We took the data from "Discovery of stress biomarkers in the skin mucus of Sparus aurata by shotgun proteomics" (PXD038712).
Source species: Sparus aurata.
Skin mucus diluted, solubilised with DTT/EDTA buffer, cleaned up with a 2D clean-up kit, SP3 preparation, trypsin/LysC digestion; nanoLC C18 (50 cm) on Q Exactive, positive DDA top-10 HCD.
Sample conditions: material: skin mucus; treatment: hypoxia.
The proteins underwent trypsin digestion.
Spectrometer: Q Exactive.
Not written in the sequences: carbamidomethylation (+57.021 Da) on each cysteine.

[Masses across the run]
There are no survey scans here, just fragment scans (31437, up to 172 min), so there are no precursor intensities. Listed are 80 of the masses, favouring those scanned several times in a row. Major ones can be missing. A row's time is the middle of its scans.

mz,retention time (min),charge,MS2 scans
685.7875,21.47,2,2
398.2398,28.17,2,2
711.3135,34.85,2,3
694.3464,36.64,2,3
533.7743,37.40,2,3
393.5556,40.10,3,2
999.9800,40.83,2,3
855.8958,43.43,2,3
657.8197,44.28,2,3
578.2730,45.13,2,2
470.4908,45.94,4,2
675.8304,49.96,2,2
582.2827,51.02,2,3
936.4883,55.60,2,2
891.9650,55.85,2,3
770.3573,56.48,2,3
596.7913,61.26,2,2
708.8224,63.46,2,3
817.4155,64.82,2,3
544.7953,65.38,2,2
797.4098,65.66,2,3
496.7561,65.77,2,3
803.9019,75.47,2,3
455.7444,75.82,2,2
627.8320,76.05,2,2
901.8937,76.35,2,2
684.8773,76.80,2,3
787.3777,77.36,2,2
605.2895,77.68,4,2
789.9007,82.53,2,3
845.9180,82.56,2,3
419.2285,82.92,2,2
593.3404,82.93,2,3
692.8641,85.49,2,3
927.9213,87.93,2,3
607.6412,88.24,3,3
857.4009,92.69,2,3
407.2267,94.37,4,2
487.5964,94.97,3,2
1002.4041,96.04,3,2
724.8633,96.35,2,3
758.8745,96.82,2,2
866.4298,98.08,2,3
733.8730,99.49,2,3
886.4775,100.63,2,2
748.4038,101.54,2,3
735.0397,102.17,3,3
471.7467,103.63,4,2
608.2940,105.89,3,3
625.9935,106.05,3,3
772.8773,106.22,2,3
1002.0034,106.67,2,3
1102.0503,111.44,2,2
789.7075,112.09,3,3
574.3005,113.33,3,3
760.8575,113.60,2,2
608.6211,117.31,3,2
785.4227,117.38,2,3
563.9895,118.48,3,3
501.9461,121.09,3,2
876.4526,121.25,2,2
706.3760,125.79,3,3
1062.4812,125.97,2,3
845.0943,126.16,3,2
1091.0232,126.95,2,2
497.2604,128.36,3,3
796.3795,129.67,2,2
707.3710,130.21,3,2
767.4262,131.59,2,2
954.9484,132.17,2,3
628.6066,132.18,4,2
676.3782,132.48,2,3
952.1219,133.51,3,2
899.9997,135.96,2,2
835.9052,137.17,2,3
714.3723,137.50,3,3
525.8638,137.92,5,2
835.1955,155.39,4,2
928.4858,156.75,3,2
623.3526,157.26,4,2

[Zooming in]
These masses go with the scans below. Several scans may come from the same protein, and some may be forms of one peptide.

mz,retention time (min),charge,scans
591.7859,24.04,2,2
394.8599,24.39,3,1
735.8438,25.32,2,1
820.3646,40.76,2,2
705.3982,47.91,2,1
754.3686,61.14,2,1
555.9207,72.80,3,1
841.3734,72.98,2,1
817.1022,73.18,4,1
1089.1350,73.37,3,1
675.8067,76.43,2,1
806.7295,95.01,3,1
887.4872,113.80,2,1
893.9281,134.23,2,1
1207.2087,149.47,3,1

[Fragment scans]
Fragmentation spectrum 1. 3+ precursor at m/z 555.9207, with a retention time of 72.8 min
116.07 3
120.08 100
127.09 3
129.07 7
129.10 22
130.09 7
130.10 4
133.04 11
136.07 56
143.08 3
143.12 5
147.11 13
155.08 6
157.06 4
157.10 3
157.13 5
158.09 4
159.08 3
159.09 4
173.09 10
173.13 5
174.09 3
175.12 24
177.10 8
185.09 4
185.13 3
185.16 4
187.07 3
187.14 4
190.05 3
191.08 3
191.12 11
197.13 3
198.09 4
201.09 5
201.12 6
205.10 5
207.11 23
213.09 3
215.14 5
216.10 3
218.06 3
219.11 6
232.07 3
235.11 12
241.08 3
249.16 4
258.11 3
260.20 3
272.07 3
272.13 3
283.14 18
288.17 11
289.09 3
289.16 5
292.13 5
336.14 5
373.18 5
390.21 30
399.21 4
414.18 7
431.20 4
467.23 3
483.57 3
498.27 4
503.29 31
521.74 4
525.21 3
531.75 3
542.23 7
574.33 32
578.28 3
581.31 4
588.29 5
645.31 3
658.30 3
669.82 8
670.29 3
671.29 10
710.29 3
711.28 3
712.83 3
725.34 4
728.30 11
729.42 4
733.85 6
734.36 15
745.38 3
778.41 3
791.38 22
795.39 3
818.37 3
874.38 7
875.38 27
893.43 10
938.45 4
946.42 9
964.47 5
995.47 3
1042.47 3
Peaks accounted for: 175.12 y1, 289.16 y2, 390.21 y3, 503.29 y4, 574.33 y5, 734.36 y6, 791.38 y7, 938.45 y8, 995.47 y9, 155.08 b2, 283.14 b3, 414.18 b4, 542.23 b5, 728.30 b7, 158.09 y1-NH3, 272.13 y2-NH3, 373.18 y3-NH3, 525.21 b5-NH3, 710.29 b7-H2O, 711.28 b7-NH3, 127.09 a2, 157.13 int AI-CO, 159.08 int EG-CO, 177.10 int GF-CO, 185.13 int AI, 187.07 int EG, 187.14 int IT-CO, 197.13 int IT-H2O, 198.09 int TN-H2O, 205.10 int GF, 215.14 int IT, 216.10 int TN, 218.06 int GC, 232.07 int CA, 258.11 int QE, 289.09 int GCA, 120.08 immonium F, 133.04 immonium C(cam)
Match: PGQMQEGFGCAITNR
Probability: 0.99
Protein: SERPINE1 mRNA binding protein 1a (SERBP1, A0A671W122)

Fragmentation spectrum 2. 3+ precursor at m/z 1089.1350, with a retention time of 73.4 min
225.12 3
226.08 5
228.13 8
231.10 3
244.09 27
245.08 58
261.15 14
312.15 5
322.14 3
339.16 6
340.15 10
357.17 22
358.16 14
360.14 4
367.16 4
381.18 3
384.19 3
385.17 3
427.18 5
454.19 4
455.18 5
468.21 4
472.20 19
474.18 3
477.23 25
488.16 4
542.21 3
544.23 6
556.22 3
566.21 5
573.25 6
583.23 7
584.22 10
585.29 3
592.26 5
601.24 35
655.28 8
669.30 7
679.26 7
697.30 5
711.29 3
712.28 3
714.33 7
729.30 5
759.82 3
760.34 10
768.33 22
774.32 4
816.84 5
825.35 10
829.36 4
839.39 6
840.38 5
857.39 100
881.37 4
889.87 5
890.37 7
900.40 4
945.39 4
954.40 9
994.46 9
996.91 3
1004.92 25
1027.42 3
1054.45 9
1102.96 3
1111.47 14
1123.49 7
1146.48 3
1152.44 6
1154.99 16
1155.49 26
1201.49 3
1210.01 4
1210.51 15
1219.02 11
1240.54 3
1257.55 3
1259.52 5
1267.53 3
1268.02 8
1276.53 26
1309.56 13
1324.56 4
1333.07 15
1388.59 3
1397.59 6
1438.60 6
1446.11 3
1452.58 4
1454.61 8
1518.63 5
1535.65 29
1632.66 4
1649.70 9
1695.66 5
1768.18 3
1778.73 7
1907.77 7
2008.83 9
Peaks accounted for: 261.15 y2, 477.23 y4, 592.26 y5, 760.34 y7, 857.39 y8, 994.46 y9, 1123.49 y10, 1309.56 y12, 655.28 y12++, 1438.60 y13, 1535.65 y14, 768.33 y14++, 1649.70 y15, 825.35 y15++, 1778.73 y16, 889.87 y16++, 1907.77 y17, 954.40 y17++, 2008.83 y18, 1004.92 y18++, 1054.45 y19++, 1111.47 y20++, 1154.99 y21++, 1219.02 y22++, 1276.53 y23++, 1333.07 y24++, 1397.59 y25++, 1454.61 y26++, 245.08 b2, 358.16 b3, 472.20 b4, 601.24 b5, 714.33 b6, 829.36 b7, 1257.55 b11, 839.39 y8-H2O, 840.38 y8-NH3, 711.29 y13-NH3++, 1518.63 y14-NH3, 759.82 y14-NH3++, 1632.66 y15-NH3, 816.84 y15-NH3++, 945.39 y17-H2O++, 1102.96 y20-NH3++, 1146.48 y21-NH3++, 1210.01 y22-H2O++, 1210.51 y22-NH3++, 1267.53 y23-H2O++, 1268.02 y23-NH3++, 1324.56 y24-NH3++, 1388.59 y25-H2O++, 1446.11 y26-NH3++, 340.15 b3-H2O, 454.19 b4-H2O, 455.18 b4-NH3, 583.23 b5-H2O, 584.22 b5-NH3, 697.30 b6-NH3, 1027.42 b9-NH3, 1240.54 b11-NH3, 573.25 a5, 226.08 int NE-H2O, 228.13 int LN, 231.10 int TE, 244.09 int NE, 339.16 int ELN-H2O, 357.17 int ELN, 360.14 int TEE, 381.18 int PPAD, 468.21 int PPADS, 474.18 int TEEN, 542.21 int PEGEE, 679.26 int PEGEEH, 890.37 y16++ M+1, 1155.49 y21++ M+1
Match: DELNELDQSNVTEENPEGEEHPPADSENK
Probability: 0.99
Protein: SERPINE1 mRNA binding protein 1a (SERBP1, A0A671W122)

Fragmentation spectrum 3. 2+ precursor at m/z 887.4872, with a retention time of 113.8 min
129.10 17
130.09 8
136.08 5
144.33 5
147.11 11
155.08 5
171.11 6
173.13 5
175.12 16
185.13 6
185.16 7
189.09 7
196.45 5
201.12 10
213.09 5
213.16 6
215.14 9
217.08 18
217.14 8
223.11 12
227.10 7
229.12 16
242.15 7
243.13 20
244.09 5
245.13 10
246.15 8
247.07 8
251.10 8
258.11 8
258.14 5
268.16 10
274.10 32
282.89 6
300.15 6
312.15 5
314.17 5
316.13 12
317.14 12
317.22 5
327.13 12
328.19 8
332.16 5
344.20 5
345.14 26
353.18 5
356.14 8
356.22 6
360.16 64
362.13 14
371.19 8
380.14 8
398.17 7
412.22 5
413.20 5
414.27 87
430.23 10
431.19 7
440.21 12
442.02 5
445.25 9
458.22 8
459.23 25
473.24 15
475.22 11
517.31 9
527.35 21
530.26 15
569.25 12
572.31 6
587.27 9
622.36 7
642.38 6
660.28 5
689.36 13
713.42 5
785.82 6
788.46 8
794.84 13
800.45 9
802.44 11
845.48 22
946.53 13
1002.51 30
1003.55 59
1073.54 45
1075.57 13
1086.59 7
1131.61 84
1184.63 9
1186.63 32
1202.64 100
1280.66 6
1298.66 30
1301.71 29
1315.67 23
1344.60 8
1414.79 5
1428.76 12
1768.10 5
Peaks accounted for: 175.12 y1, 246.15 y2, 517.31 y5, 788.46 y8, 845.48 y9, 946.53 y10, 1003.55 y11, 1131.61 y13, 1202.64 y14, 1301.71 y15, 1414.79 y16, 229.12 b2, 360.16 b3, 473.24 b4, 572.31 b5, 1184.63 y14-H2O, 201.12 a2, 332.16 a3, 445.25 a4, 242.15 int GIA, 317.14 int TGGT, 344.20 int MLV, 459.23 int DMLV
Match: IDMLVAGAGTGGTITGIAR
Probability: 0.90
Protein: Cystathionine beta-synthase (CBS, A0A671XCX4)
Likely interfering peptide: SEGALELADSSADLPGLK, 2+, precursor 886.95. Ions: 147.11 y1, 217.08 b2, 274.10 b3, 317.22 y3, 345.14 b4, 414.27 y4, 458.22 b5, 527.35 y5, 587.27 b6, 642.38 y6, 713.42 y7, 800.45 y8, 1002.51 y10, 1073.54 y11, 1186.63 y12, 1315.67 y13, 1428.76 y14

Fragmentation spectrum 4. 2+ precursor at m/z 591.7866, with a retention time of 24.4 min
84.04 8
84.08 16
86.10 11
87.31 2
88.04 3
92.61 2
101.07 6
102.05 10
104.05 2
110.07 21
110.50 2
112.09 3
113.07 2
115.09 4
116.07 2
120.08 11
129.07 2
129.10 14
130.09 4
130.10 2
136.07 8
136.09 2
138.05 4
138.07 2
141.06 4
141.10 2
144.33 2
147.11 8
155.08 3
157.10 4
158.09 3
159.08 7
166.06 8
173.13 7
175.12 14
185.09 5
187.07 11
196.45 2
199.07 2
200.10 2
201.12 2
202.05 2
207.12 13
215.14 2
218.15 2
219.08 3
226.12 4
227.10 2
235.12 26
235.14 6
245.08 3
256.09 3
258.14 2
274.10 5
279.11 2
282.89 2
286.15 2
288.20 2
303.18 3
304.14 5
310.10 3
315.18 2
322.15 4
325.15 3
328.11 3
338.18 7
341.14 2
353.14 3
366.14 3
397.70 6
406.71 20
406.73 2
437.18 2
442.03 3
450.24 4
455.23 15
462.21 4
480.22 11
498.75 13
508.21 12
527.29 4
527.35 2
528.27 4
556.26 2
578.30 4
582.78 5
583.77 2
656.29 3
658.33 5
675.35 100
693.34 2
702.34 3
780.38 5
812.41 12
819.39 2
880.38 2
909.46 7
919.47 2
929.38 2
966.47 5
Peaks accounted for: 175.12 y1, 303.18 y2, 450.24 y3, 578.30 y4, 675.35 y5, 338.18 y5++, 812.41 y6, 406.71 y6++, 909.46 y7, 455.23 y7++, 498.75 y8++, 556.26 y9++, 187.07 b2, 274.10 b3, 508.21 b5, 880.38 b8, 158.09 y1-NH3, 286.15 y2-NH3, 658.33 y5-NH3, 256.09 b3-H2O, 353.14 b4-H2O, 159.08 a2, 480.22 a5, 582.78 prec-H2O++, 157.10 int SP-CO, 185.09 int SP, 207.12 int PH-CO, 226.12 int PQ, 235.12 int PH, 304.14 int SPH-H2O, 322.15 int SPH, 437.18 int DSPH, 84.04 immonium Q-NH3, 88.04 immonium D, 101.07 immonium Q, 110.07 immonium H, 112.09 immonium R-NH3, 120.08 immonium F
Match: ADSPHPQFQR
Probability: 0.99
Protein: Cystathionine beta-synthase (CBS, A0A671XCX4)

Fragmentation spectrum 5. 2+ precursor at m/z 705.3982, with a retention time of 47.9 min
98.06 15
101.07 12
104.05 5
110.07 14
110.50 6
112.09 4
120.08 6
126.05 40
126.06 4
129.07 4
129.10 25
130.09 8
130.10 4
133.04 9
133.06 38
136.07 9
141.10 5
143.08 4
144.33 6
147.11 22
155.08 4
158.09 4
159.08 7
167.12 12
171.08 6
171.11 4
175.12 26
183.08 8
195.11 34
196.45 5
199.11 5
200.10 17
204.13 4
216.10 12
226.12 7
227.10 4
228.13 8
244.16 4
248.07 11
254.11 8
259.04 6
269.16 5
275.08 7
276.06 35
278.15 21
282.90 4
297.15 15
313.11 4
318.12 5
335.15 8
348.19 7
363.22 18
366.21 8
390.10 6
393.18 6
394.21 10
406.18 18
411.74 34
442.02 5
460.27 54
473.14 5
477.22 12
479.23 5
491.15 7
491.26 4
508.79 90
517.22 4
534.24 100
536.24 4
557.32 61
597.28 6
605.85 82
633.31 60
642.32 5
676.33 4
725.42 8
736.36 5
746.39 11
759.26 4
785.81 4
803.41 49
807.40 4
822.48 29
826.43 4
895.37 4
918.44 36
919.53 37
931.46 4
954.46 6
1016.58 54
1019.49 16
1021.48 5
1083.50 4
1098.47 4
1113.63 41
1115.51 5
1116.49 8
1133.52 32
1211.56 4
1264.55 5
Peaks accounted for: 175.12 y1, 725.42 y7, 363.22 y7++, 822.48 y8, 411.74 y8++, 919.53 y9, 460.27 y9++, 1016.58 y10, 508.79 y10++, 1113.63 y11, 557.32 y11++, 605.85 y12++, 129.07 b2, 200.10 b3, 297.15 b4, 394.21 b5, 491.26 b6, 158.09 y1-NH3, 101.07 a2, 269.16 a4, 366.21 a5, 226.12 int GAP, 112.09 immonium R-NH3
Match: AGAPPPPPPPSAVVR
Probability: 0.99
Protein: a variant or close relative of RNA binding motif protein 4.3 (LOC115589474, A0A671Y0U1)
Likely interfering peptide: DCNTDGLVGAACR, 2+, precursor 704.80. Ions: 276.06 b2, 335.15 y2, 390.10 b3, 406.18 y3, 477.22 y4, 491.15 b4, 534.24 y5, 633.31 y6, 746.39 y7, 803.41 y8, 918.44 y9, 1019.49 y10, 1133.52 y11

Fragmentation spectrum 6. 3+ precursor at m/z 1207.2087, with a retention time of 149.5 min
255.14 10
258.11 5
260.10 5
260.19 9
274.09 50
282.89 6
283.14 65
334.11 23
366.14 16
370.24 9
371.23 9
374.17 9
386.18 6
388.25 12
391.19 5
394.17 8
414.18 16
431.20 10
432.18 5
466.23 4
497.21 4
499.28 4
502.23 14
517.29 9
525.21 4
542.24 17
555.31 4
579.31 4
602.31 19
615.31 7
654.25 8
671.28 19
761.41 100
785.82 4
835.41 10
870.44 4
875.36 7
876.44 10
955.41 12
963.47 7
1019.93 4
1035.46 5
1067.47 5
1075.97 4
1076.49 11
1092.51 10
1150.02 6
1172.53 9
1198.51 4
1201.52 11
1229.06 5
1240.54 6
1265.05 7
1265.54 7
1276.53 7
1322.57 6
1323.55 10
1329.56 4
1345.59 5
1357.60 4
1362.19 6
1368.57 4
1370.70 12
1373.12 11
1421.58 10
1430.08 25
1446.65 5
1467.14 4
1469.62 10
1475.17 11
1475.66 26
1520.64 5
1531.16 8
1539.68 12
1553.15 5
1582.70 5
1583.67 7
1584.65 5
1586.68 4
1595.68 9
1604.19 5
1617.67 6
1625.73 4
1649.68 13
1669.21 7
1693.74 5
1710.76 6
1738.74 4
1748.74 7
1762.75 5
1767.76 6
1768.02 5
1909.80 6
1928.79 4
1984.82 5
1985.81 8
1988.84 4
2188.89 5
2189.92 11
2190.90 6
Compared with scan 1, this peptide measures about 1953.86 Da heavier. Shared peaks include scan 1's b3, b4 and b5.
Peaks accounted for: 260.19 y2, 388.25 y3, 517.29 y4, 761.41 y6, 876.44 y7, 963.47 y8, 1092.51 y9, 1322.57 y11, 1469.62 y12, 1582.70 y13, 1710.76 y14, 1172.53 y19++, 1229.06 y20++, 1373.12 y23++, 1446.65 y24++, 1475.17 y25++, 1539.68 y26++, 1669.21 y28++, 283.14 b3, 414.18 b4, 542.24 b5, 671.28 b6, 875.36 b8, 1276.53 b12, 1909.80 b17, 955.41 b17++, 1075.97 b19++, 1430.08 b25++, 370.24 y3-H2O, 371.23 y3-NH3, 499.28 y4-H2O, 1693.74 y14-NH3, 1531.16 y26-NH3++, 525.21 b5-NH3, 654.25 b6-NH3, 1067.47 b19-NH3++, 1198.51 b21-NH3++, 1421.58 b25-NH3++, 255.14 a3, 386.18 a4, 1201.52 prec-NH3+++, 258.11 int QE, 260.10 int QM, 374.17 int PFE, 502.23 int PFEQ, 615.31 int PFEQL, 1475.66 y25++ M+1
Match: PGQMQEGFGCAITNRFDQLFDDESDPFEQLK
Probability: 0.99
Protein: SERPINE1 mRNA binding protein 1a (SERBP1, A0A671W122)

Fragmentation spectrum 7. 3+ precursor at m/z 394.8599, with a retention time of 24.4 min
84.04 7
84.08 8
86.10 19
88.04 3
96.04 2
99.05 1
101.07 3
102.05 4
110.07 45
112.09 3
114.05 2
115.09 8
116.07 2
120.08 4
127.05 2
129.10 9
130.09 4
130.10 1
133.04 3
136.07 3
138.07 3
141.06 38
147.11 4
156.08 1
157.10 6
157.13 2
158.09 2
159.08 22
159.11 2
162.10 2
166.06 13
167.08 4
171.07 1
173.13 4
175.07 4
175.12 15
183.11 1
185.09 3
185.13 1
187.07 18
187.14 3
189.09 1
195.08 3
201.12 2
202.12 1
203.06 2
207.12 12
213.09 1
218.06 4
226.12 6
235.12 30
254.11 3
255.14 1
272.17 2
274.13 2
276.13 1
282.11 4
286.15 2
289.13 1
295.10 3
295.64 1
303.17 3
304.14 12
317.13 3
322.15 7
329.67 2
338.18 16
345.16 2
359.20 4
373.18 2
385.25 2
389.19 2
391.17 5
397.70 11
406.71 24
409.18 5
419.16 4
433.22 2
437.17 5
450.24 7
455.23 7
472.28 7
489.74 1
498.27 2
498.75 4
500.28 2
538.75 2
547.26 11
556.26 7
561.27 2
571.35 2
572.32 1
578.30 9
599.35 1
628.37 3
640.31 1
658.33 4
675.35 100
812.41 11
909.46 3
The same neutral mass as scan 4, in a different charge state and at about the same time. The peaks in common include that scan's y5, y5++, y6, y6++, y7, y7++, y8++ and y9++.
Peaks accounted for: 175.12 y1, 303.17 y2, 450.24 y3, 578.30 y4, 675.35 y5, 338.18 y5++, 812.41 y6, 406.71 y6++, 909.46 y7, 455.23 y7++, 498.75 y8++, 556.26 y9++, 187.07 b2, 158.09 y1-NH3, 286.15 y2-NH3, 433.22 y3-NH3, 561.27 y4-NH3, 658.33 y5-NH3, 329.67 y5-NH3++, 489.74 y8-H2O++, 547.26 y9-H2O++, 159.08 a2, 157.10 int SP-CO, 167.08 int SP-H2O, 175.07 int DS-CO, 185.09 int SP, 203.06 int DS, 207.12 int PH-CO, 226.12 int PQ, 235.12 int PH, 276.13 int QF, 304.14 int SPH-H2O, 322.15 int SPH, 373.18 int PQF, 437.17 int DSPH, 84.04 immonium Q-NH3, 88.04 immonium D, 101.07 immonium Q, 110.07 immonium H, 112.09 immonium R-NH3, 120.08 immonium F
Match: ADSPHPQFQR
Probability: 0.99
Protein: Cystathionine beta-synthase (CBS, A0A671XCX4)

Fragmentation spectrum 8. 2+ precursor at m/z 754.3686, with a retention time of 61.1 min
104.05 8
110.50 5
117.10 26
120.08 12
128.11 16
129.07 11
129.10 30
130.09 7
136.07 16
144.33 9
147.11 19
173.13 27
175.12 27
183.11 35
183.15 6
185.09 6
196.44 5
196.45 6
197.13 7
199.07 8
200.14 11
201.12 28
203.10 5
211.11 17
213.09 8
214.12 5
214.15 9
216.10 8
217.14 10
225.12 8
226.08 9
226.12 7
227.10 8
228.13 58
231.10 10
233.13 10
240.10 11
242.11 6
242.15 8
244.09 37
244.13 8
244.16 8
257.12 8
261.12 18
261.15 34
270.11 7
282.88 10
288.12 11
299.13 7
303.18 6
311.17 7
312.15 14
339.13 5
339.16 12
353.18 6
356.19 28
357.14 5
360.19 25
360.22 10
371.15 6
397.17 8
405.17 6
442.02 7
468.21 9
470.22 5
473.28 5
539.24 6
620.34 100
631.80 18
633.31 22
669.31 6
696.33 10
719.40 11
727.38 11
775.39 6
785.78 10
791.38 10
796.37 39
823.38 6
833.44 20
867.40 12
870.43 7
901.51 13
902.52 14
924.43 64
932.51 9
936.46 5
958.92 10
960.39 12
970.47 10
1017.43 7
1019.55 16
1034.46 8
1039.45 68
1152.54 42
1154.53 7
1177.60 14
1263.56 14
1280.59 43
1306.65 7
Peaks accounted for: 175.12 y1, 303.18 y2, 360.19 y3, 473.28 y4, 633.31 y5, 796.37 y6, 867.40 y7, 924.43 y8, 1039.45 y9, 1152.54 y10, 1280.59 y11, 228.13 b2, 356.19 b3, 1263.56 y11-NH3, 631.80 y11-H2O++, 211.11 b2-NH3, 339.16 b3-NH3, 1017.43 b9-H2O, 200.14 a2, 244.09 int DGA, 136.07 immonium Y
Match: VQQLDGAYCIGQR
Probability: 0.99
Protein: Cytoplasmic protein (NCK2, A0A671XWM3)
Likely interfering peptide: VTEGTSVNVPYVNK, 2+, precursor 753.89. Ions: 147.11 y1, 201.12 b2, 261.15 y2, 360.22 y3, 620.34 y5, 719.40 y6, 833.44 y7, 932.51 y8, 1019.55 y9, 1306.65 y12

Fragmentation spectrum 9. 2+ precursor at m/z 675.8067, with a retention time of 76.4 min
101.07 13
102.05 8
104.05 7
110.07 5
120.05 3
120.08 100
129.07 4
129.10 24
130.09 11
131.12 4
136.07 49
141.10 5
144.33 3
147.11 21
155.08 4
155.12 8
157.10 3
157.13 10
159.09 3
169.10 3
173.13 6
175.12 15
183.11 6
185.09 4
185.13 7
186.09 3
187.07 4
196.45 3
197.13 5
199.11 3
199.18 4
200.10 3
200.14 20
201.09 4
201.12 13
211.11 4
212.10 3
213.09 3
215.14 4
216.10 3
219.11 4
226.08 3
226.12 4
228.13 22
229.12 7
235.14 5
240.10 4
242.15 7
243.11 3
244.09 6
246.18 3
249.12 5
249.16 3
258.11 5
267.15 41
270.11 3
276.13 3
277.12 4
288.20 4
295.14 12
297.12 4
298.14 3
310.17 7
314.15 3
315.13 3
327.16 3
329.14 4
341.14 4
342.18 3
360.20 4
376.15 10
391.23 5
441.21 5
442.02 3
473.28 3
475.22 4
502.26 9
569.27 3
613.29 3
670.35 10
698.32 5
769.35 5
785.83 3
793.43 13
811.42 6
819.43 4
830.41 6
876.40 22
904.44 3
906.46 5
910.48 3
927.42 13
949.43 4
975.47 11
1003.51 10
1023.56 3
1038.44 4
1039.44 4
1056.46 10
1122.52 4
Peaks accounted for: 147.11 y1, 310.17 y2, 441.21 y3, 569.27 y4, 769.35 y6, 927.42 y8, 1056.46 y9, 295.14 b2, 129.10 y1-H2O, 130.09 y1-NH3, 341.14 y5-NH3++, 1038.44 y9-H2O, 267.15 a2, 329.14 int AEQ, 101.07 immonium Q, 102.05 immonium E, 104.05 immonium M, 120.08 immonium F, 136.07 immonium Y, 1039.44 y9-H2O M+1
Match: FFEGTAEQMYK
Probability: 0.99
Protein: Hydroxyacylglutathione hydrolase, mitochondrial (HAGH, A0A671YDA6)
Likely interfering peptide: INNLSADAGNEVNNELANR, 3+, precursor 676.66. Ions: 175.12 y1, 228.13 b2, 342.18 b3, 360.20 y3, 473.28 y4, 830.41 y7

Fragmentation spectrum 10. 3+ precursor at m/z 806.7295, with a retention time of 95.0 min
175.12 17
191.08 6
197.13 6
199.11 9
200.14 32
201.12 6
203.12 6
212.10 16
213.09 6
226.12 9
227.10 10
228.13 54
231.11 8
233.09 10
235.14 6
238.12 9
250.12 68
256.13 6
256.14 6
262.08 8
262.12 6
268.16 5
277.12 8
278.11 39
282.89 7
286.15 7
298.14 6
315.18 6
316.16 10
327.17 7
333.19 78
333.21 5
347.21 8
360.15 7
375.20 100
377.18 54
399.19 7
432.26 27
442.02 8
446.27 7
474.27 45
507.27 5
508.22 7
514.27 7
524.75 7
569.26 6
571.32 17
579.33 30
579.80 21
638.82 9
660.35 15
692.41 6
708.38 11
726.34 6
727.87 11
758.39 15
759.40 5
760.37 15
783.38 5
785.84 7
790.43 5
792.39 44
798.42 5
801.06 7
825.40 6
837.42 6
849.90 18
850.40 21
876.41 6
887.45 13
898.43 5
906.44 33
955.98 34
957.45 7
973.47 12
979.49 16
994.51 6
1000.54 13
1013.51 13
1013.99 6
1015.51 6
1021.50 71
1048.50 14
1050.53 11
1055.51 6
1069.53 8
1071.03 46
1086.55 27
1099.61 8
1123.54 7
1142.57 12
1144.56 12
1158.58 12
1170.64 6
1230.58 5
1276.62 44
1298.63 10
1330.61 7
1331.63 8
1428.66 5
Peaks accounted for: 175.12 y1, 514.27 y4, 876.41 y8, 973.47 y9, 1086.55 y10, 1298.63 y12, 727.87 y13++, 792.39 y14++, 849.90 y15++, 906.44 y16++, 955.98 y17++, 1021.50 y18++, 1071.03 y19++, 278.11 b2, 377.18 b3, 508.22 b4, 783.38 y14-H2O++, 360.15 b3-NH3, 250.12 a2, 850.40 y15++ M+1
Match: NYVMVLDERPDLPTSSSPQNR
Probability: 0.99
Protein: Cytoplasmic protein (NCK2, A0A671XWM3)

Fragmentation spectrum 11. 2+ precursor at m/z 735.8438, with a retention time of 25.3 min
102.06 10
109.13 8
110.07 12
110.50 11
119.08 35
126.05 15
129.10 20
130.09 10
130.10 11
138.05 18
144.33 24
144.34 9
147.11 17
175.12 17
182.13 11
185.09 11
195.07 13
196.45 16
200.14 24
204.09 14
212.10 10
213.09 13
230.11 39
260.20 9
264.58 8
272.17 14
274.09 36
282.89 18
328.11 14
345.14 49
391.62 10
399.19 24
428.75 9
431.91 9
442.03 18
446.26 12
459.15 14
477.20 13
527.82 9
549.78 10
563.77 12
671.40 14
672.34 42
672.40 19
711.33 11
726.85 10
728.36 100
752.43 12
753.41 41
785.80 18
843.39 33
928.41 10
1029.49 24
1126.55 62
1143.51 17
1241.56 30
Peaks accounted for: 175.12 y1, 728.36 y6, 843.39 y7, 1029.49 y9, 1126.55 y10, 563.77 y10++, 1241.56 y11, 230.11 b2, 345.14 b3, 711.33 y6-NH3, 212.10 b2-H2O, 213.09 b2-NH3, 328.11 b3-NH3, 399.19 int DPSV, 102.06 immonium E
Match: TQDPSVDPQAQER
Probability: 0.99
Protein: Spectrin repeat containing, nuclear envelope family member 3 (SYNE3, A0A671XAG0)

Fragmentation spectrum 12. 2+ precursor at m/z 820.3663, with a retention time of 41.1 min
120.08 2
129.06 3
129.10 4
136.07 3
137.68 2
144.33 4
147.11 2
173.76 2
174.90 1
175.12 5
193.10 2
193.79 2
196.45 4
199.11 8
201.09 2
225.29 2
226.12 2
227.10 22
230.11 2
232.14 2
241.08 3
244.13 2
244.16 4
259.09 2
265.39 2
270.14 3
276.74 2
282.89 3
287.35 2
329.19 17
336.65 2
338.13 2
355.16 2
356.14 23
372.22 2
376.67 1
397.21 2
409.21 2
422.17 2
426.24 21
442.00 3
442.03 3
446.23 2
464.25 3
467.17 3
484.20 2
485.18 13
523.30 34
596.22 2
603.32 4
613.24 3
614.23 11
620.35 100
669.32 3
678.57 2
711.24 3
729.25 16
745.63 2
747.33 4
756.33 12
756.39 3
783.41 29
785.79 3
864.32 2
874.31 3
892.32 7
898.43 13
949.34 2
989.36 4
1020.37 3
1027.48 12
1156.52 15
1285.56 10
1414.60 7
Peaks accounted for: 175.12 y1, 232.14 y2, 329.19 y3, 426.24 y4, 523.30 y5, 620.35 y6, 783.41 y7, 898.43 y8, 1027.48 y9, 1156.52 y10, 1285.56 y11, 1414.60 y12, 756.33 y13++, 129.06 b2, 226.12 b3, 355.16 b4, 484.20 b5, 613.24 b6, 1020.37 b9, 409.21 y4-NH3, 603.32 y6-NH3, 747.33 y13-H2O++, 199.11 int PE-CO, 227.10 int PE, 241.08 int EE-H2O, 259.09 int EE, 338.13 int PEE-H2O, 356.14 int PEE, 446.23 int PPPPG, 485.18 int PEEE, 614.23 int PEEEE, 729.25 int PEEEED, 136.07 immonium Y
Match: GAPEEEEDYPPPPGR
Probability: 0.99
Protein: RNA binding motif protein 4.3 (LOC115589474, A0A671Y0U1)

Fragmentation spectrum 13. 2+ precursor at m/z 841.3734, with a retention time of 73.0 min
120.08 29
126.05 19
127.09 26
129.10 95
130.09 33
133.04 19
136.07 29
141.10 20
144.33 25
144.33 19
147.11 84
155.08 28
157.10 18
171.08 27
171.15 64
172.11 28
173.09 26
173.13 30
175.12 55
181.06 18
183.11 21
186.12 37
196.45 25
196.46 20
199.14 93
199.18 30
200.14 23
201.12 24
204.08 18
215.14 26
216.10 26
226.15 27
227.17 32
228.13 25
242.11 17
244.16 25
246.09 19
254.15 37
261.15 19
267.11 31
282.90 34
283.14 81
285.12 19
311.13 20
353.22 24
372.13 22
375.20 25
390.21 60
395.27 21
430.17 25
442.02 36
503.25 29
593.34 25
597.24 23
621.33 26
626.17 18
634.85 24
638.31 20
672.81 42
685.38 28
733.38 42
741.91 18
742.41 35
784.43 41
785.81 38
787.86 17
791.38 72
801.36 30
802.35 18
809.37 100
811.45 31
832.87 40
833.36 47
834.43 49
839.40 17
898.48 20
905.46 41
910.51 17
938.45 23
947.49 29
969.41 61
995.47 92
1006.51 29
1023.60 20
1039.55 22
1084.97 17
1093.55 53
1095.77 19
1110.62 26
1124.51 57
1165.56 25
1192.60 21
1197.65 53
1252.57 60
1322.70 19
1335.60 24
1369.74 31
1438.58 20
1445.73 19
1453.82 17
Relative to scan 1, this peptide measures about 15.99 Da heavier. The peaks in common include scan 1's b2, b3, y1, y3, y7, y8 and y9. Shifted by that mass: that scan's b4 to 430.17.
Peaks accounted for: 175.12 y1, 390.21 y3, 791.38 y7, 938.45 y8, 995.47 y9, 1124.51 y10, 1252.57 y11, 155.08 b2, 283.14 b3, 430.17 b4, 1335.60 y12-CH4SO, 127.09 a2, 809.37 prec-CH4SO++, 832.87 prec-NH3++, 120.08 immonium F, 133.04 immonium C(cam), 833.36 prec-NH3++ M+1
Match: PGQM(+15.99)QEGFGCAITNR
Probability: 0.99
Protein: SERPINE1 mRNA binding protein 1a (SERBP1, A0A671W122)
Likely interfering peptide: VVLTASSGGQHTALLVK, 2+, precursor 840.99. Ions: 147.11 y1, 199.14 b2, 1110.62 y11, 1197.65 y12, 1322.70 b14, 1369.74 y14

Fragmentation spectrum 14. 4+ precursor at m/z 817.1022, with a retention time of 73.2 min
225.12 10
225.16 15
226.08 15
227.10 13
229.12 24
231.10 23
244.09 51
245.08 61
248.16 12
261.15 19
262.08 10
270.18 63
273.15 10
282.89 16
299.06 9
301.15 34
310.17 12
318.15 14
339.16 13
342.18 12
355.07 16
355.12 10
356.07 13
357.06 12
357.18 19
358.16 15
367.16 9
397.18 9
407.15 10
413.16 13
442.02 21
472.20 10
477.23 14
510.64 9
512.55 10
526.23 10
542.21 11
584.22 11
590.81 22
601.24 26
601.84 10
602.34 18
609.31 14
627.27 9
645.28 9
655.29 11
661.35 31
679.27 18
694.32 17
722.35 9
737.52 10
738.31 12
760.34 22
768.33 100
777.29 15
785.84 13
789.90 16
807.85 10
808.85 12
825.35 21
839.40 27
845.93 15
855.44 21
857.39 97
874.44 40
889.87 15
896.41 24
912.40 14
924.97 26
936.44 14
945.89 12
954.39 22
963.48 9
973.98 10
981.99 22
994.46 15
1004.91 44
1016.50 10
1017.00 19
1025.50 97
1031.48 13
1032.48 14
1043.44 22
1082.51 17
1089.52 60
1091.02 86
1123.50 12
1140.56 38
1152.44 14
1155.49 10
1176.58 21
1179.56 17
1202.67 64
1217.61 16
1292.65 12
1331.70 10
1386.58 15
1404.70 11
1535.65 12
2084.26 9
Same neutral mass as scan 2, at another charge and at about the same time. Shared peaks include that scan's y10, y12++, y14, y14++, y15++, y16++, y17++ and y18++.
Peaks accounted for: 261.15 y2, 477.23 y4, 760.34 y7, 857.39 y8, 994.46 y9, 1123.50 y10, 655.29 y12++, 1535.65 y14, 768.33 y14++, 512.55 y14+++, 825.35 y15++, 889.87 y16++, 954.39 y17++, 1004.91 y18++, 245.08 b2, 358.16 b3, 472.20 b4, 601.24 b5, 645.28 y6-H2O, 945.89 y17-NH3++, 584.22 b5-NH3, 301.15 int SNV, 339.16 int ELN-H2O, 357.18 int ELN, 413.16 int PEGE, 542.21 int PEGEE, 679.27 int PEGEEH
Match: DELNELDQSNVTEENPEGEEHPPADSENK
Probability: 0.99
Protein: SERPINE1 mRNA binding protein 1a (SERBP1, A0A671W122)

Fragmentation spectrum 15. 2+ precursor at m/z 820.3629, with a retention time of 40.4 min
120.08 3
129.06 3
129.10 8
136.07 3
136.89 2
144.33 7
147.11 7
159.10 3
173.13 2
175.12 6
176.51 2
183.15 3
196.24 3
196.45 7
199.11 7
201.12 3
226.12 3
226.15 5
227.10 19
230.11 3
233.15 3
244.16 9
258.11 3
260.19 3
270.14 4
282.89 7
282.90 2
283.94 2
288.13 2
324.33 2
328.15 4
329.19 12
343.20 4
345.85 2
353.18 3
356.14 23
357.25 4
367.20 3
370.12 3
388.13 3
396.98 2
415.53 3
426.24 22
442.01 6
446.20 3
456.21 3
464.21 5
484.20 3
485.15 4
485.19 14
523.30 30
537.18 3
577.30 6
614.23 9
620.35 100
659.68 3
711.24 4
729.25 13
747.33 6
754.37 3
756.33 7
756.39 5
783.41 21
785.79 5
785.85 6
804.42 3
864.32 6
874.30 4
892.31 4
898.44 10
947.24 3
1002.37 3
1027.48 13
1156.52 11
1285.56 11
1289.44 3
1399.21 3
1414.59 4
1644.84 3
The same precursor as scan 12. Shared peaks include scan 12's y6, y7, y8, y9, y10, y11, y12 and y13++.
Peaks accounted for: 175.12 y1, 329.19 y3, 426.24 y4, 523.30 y5, 620.35 y6, 783.41 y7, 898.44 y8, 1027.48 y9, 1156.52 y10, 1285.56 y11, 1414.59 y12, 756.33 y13++, 129.06 b2, 226.12 b3, 484.20 b5, 747.33 y13-H2O++, 1002.37 b9-H2O, 456.21 a5, 199.11 int PE-CO, 227.10 int PE, 356.14 int PEE, 370.12 int EEE-H2O, 388.13 int EEE, 485.19 int PEEE, 614.23 int PEEEE, 729.25 int PEEEED, 136.07 immonium Y
Match: GAPEEEEDYPPPPGR
Probability: 0.99
Protein: RNA binding motif protein 4.3 (LOC115589474, A0A671Y0U1)

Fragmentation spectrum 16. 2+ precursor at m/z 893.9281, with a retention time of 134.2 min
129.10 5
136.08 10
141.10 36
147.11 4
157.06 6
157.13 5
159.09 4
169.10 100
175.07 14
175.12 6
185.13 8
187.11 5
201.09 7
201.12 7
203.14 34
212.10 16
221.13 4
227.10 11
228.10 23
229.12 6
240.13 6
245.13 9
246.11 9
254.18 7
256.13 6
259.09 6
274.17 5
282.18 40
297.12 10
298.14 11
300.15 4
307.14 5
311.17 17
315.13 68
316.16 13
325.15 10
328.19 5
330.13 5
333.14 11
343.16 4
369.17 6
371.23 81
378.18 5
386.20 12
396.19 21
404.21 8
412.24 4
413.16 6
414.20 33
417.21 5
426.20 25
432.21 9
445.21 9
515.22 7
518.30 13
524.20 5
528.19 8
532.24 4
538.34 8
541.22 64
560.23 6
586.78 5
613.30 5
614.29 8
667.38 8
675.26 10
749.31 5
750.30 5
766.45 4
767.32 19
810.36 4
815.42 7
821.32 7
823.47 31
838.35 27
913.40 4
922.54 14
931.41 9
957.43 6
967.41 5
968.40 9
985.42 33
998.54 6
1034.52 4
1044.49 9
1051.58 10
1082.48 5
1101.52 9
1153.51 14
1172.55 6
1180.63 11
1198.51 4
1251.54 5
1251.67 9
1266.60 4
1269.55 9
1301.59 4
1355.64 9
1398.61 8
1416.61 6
Peaks accounted for: 203.14 y2, 274.17 y3, 371.23 y4, 518.30 y5, 815.42 y8, 1355.64 y13, 175.07 b2, 246.11 b3, 333.14 b4, 432.21 b5, 1198.51 b12, 1269.55 b13, 1416.61 b14, 185.13 y2-H2O, 157.06 b2-H2O, 228.10 b3-H2O, 315.13 b4-H2O, 414.20 b5-H2O, 1251.54 b13-H2O, 1398.61 b14-H2O, 404.21 a5, 282.18 int PAL, 298.14 int PEA, 311.17 int VPN, 316.16 int AFP, 330.13 int VDD, 413.16 int DPEA, 426.20 int PNVD, 445.21 int PEAF, 541.22 int PNVDD, 613.30 int PEAFPA
Match: SSASVPNVDDPEAFPALA
Probability: 0.99
Protein: SERPINE1 mRNA binding protein 1a (SERBP1, A0A671W122)
Likely interfering peptide: TFEHVTSEIGAEEAEEVGVEHLLR, 3+, precursor 894.44. Ions: 175.12 y1, 515.22 b4, 538.34 y4, 614.29 b5, 667.38 y5, 766.45 y6, 823.47 y7, 922.54 y8, 931.41 b8, 1044.49 b9, 1051.58 y9, 1101.52 b10, 1172.55 b11, 1180.63 y10, 1251.67 y11, 1301.59 b12

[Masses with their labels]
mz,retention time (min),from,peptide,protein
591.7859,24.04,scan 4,ADSPHPQFQR,CBS
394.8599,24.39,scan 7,ADSPHPQFQR,CBS
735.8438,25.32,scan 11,TQDPSVDPQAQER,SYNE3
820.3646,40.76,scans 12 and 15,GAPEEEEDYPPPPGR,RNA binding motif protein 4.3 (A0A671Y0U1)
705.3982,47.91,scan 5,AGAPPPPPPPSAVVR,a variant or close relative of RNA binding motif protein 4.3 (A0A671Y0U1)
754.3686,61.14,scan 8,VQQLDGAYCIGQR,NCK2
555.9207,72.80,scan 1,PGQMQEGFGCAITNR,SERBP1
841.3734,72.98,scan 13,PGQM(+15.99)QEGFGCAITNR,SERBP1
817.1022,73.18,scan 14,DELNELDQSNVTEENPEGEEHPPADSENK,SERBP1
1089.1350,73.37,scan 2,DELNELDQSNVTEENPEGEEHPPADSENK,SERBP1
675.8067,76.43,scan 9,FFEGTAEQMYK,HAGH
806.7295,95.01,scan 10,NYVMVLDERPDLPTSSSPQNR,NCK2
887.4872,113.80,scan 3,IDMLVAGAGTGGTITGIAR,CBS
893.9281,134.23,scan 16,SSASVPNVDDPEAFPALA,SERBP1
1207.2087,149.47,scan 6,PGQMQEGFGCAITNRFDQLFDDESDPFEQLK,SERBP1

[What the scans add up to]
- Scans 1, 2, 6, 13, 14 and 16: 4 peptides of SERPINE1 mRNA binding protein 1a (SERBP1, A0A671W122). These scans cover residues 2-32, 216-244 and 389-406 of its 406 residues.
- Scans 3, 4 and 7: 2 peptides of Cystathionine beta-synthase (CBS, A0A671XCX4). These scans cover residues 85-94 and 272-290 of its 597 residues.
- Scans 5, 12 and 15: 2 peptides of RNA binding motif protein 4.3 (LOC115589474, A0A671Y0U1) or of its close relatives.
- Scans 8 and 10: 2 peptides of Cytoplasmic protein (NCK2, A0A671XWM3). These scans cover residues 266-286 and 351-363 of its 396 residues.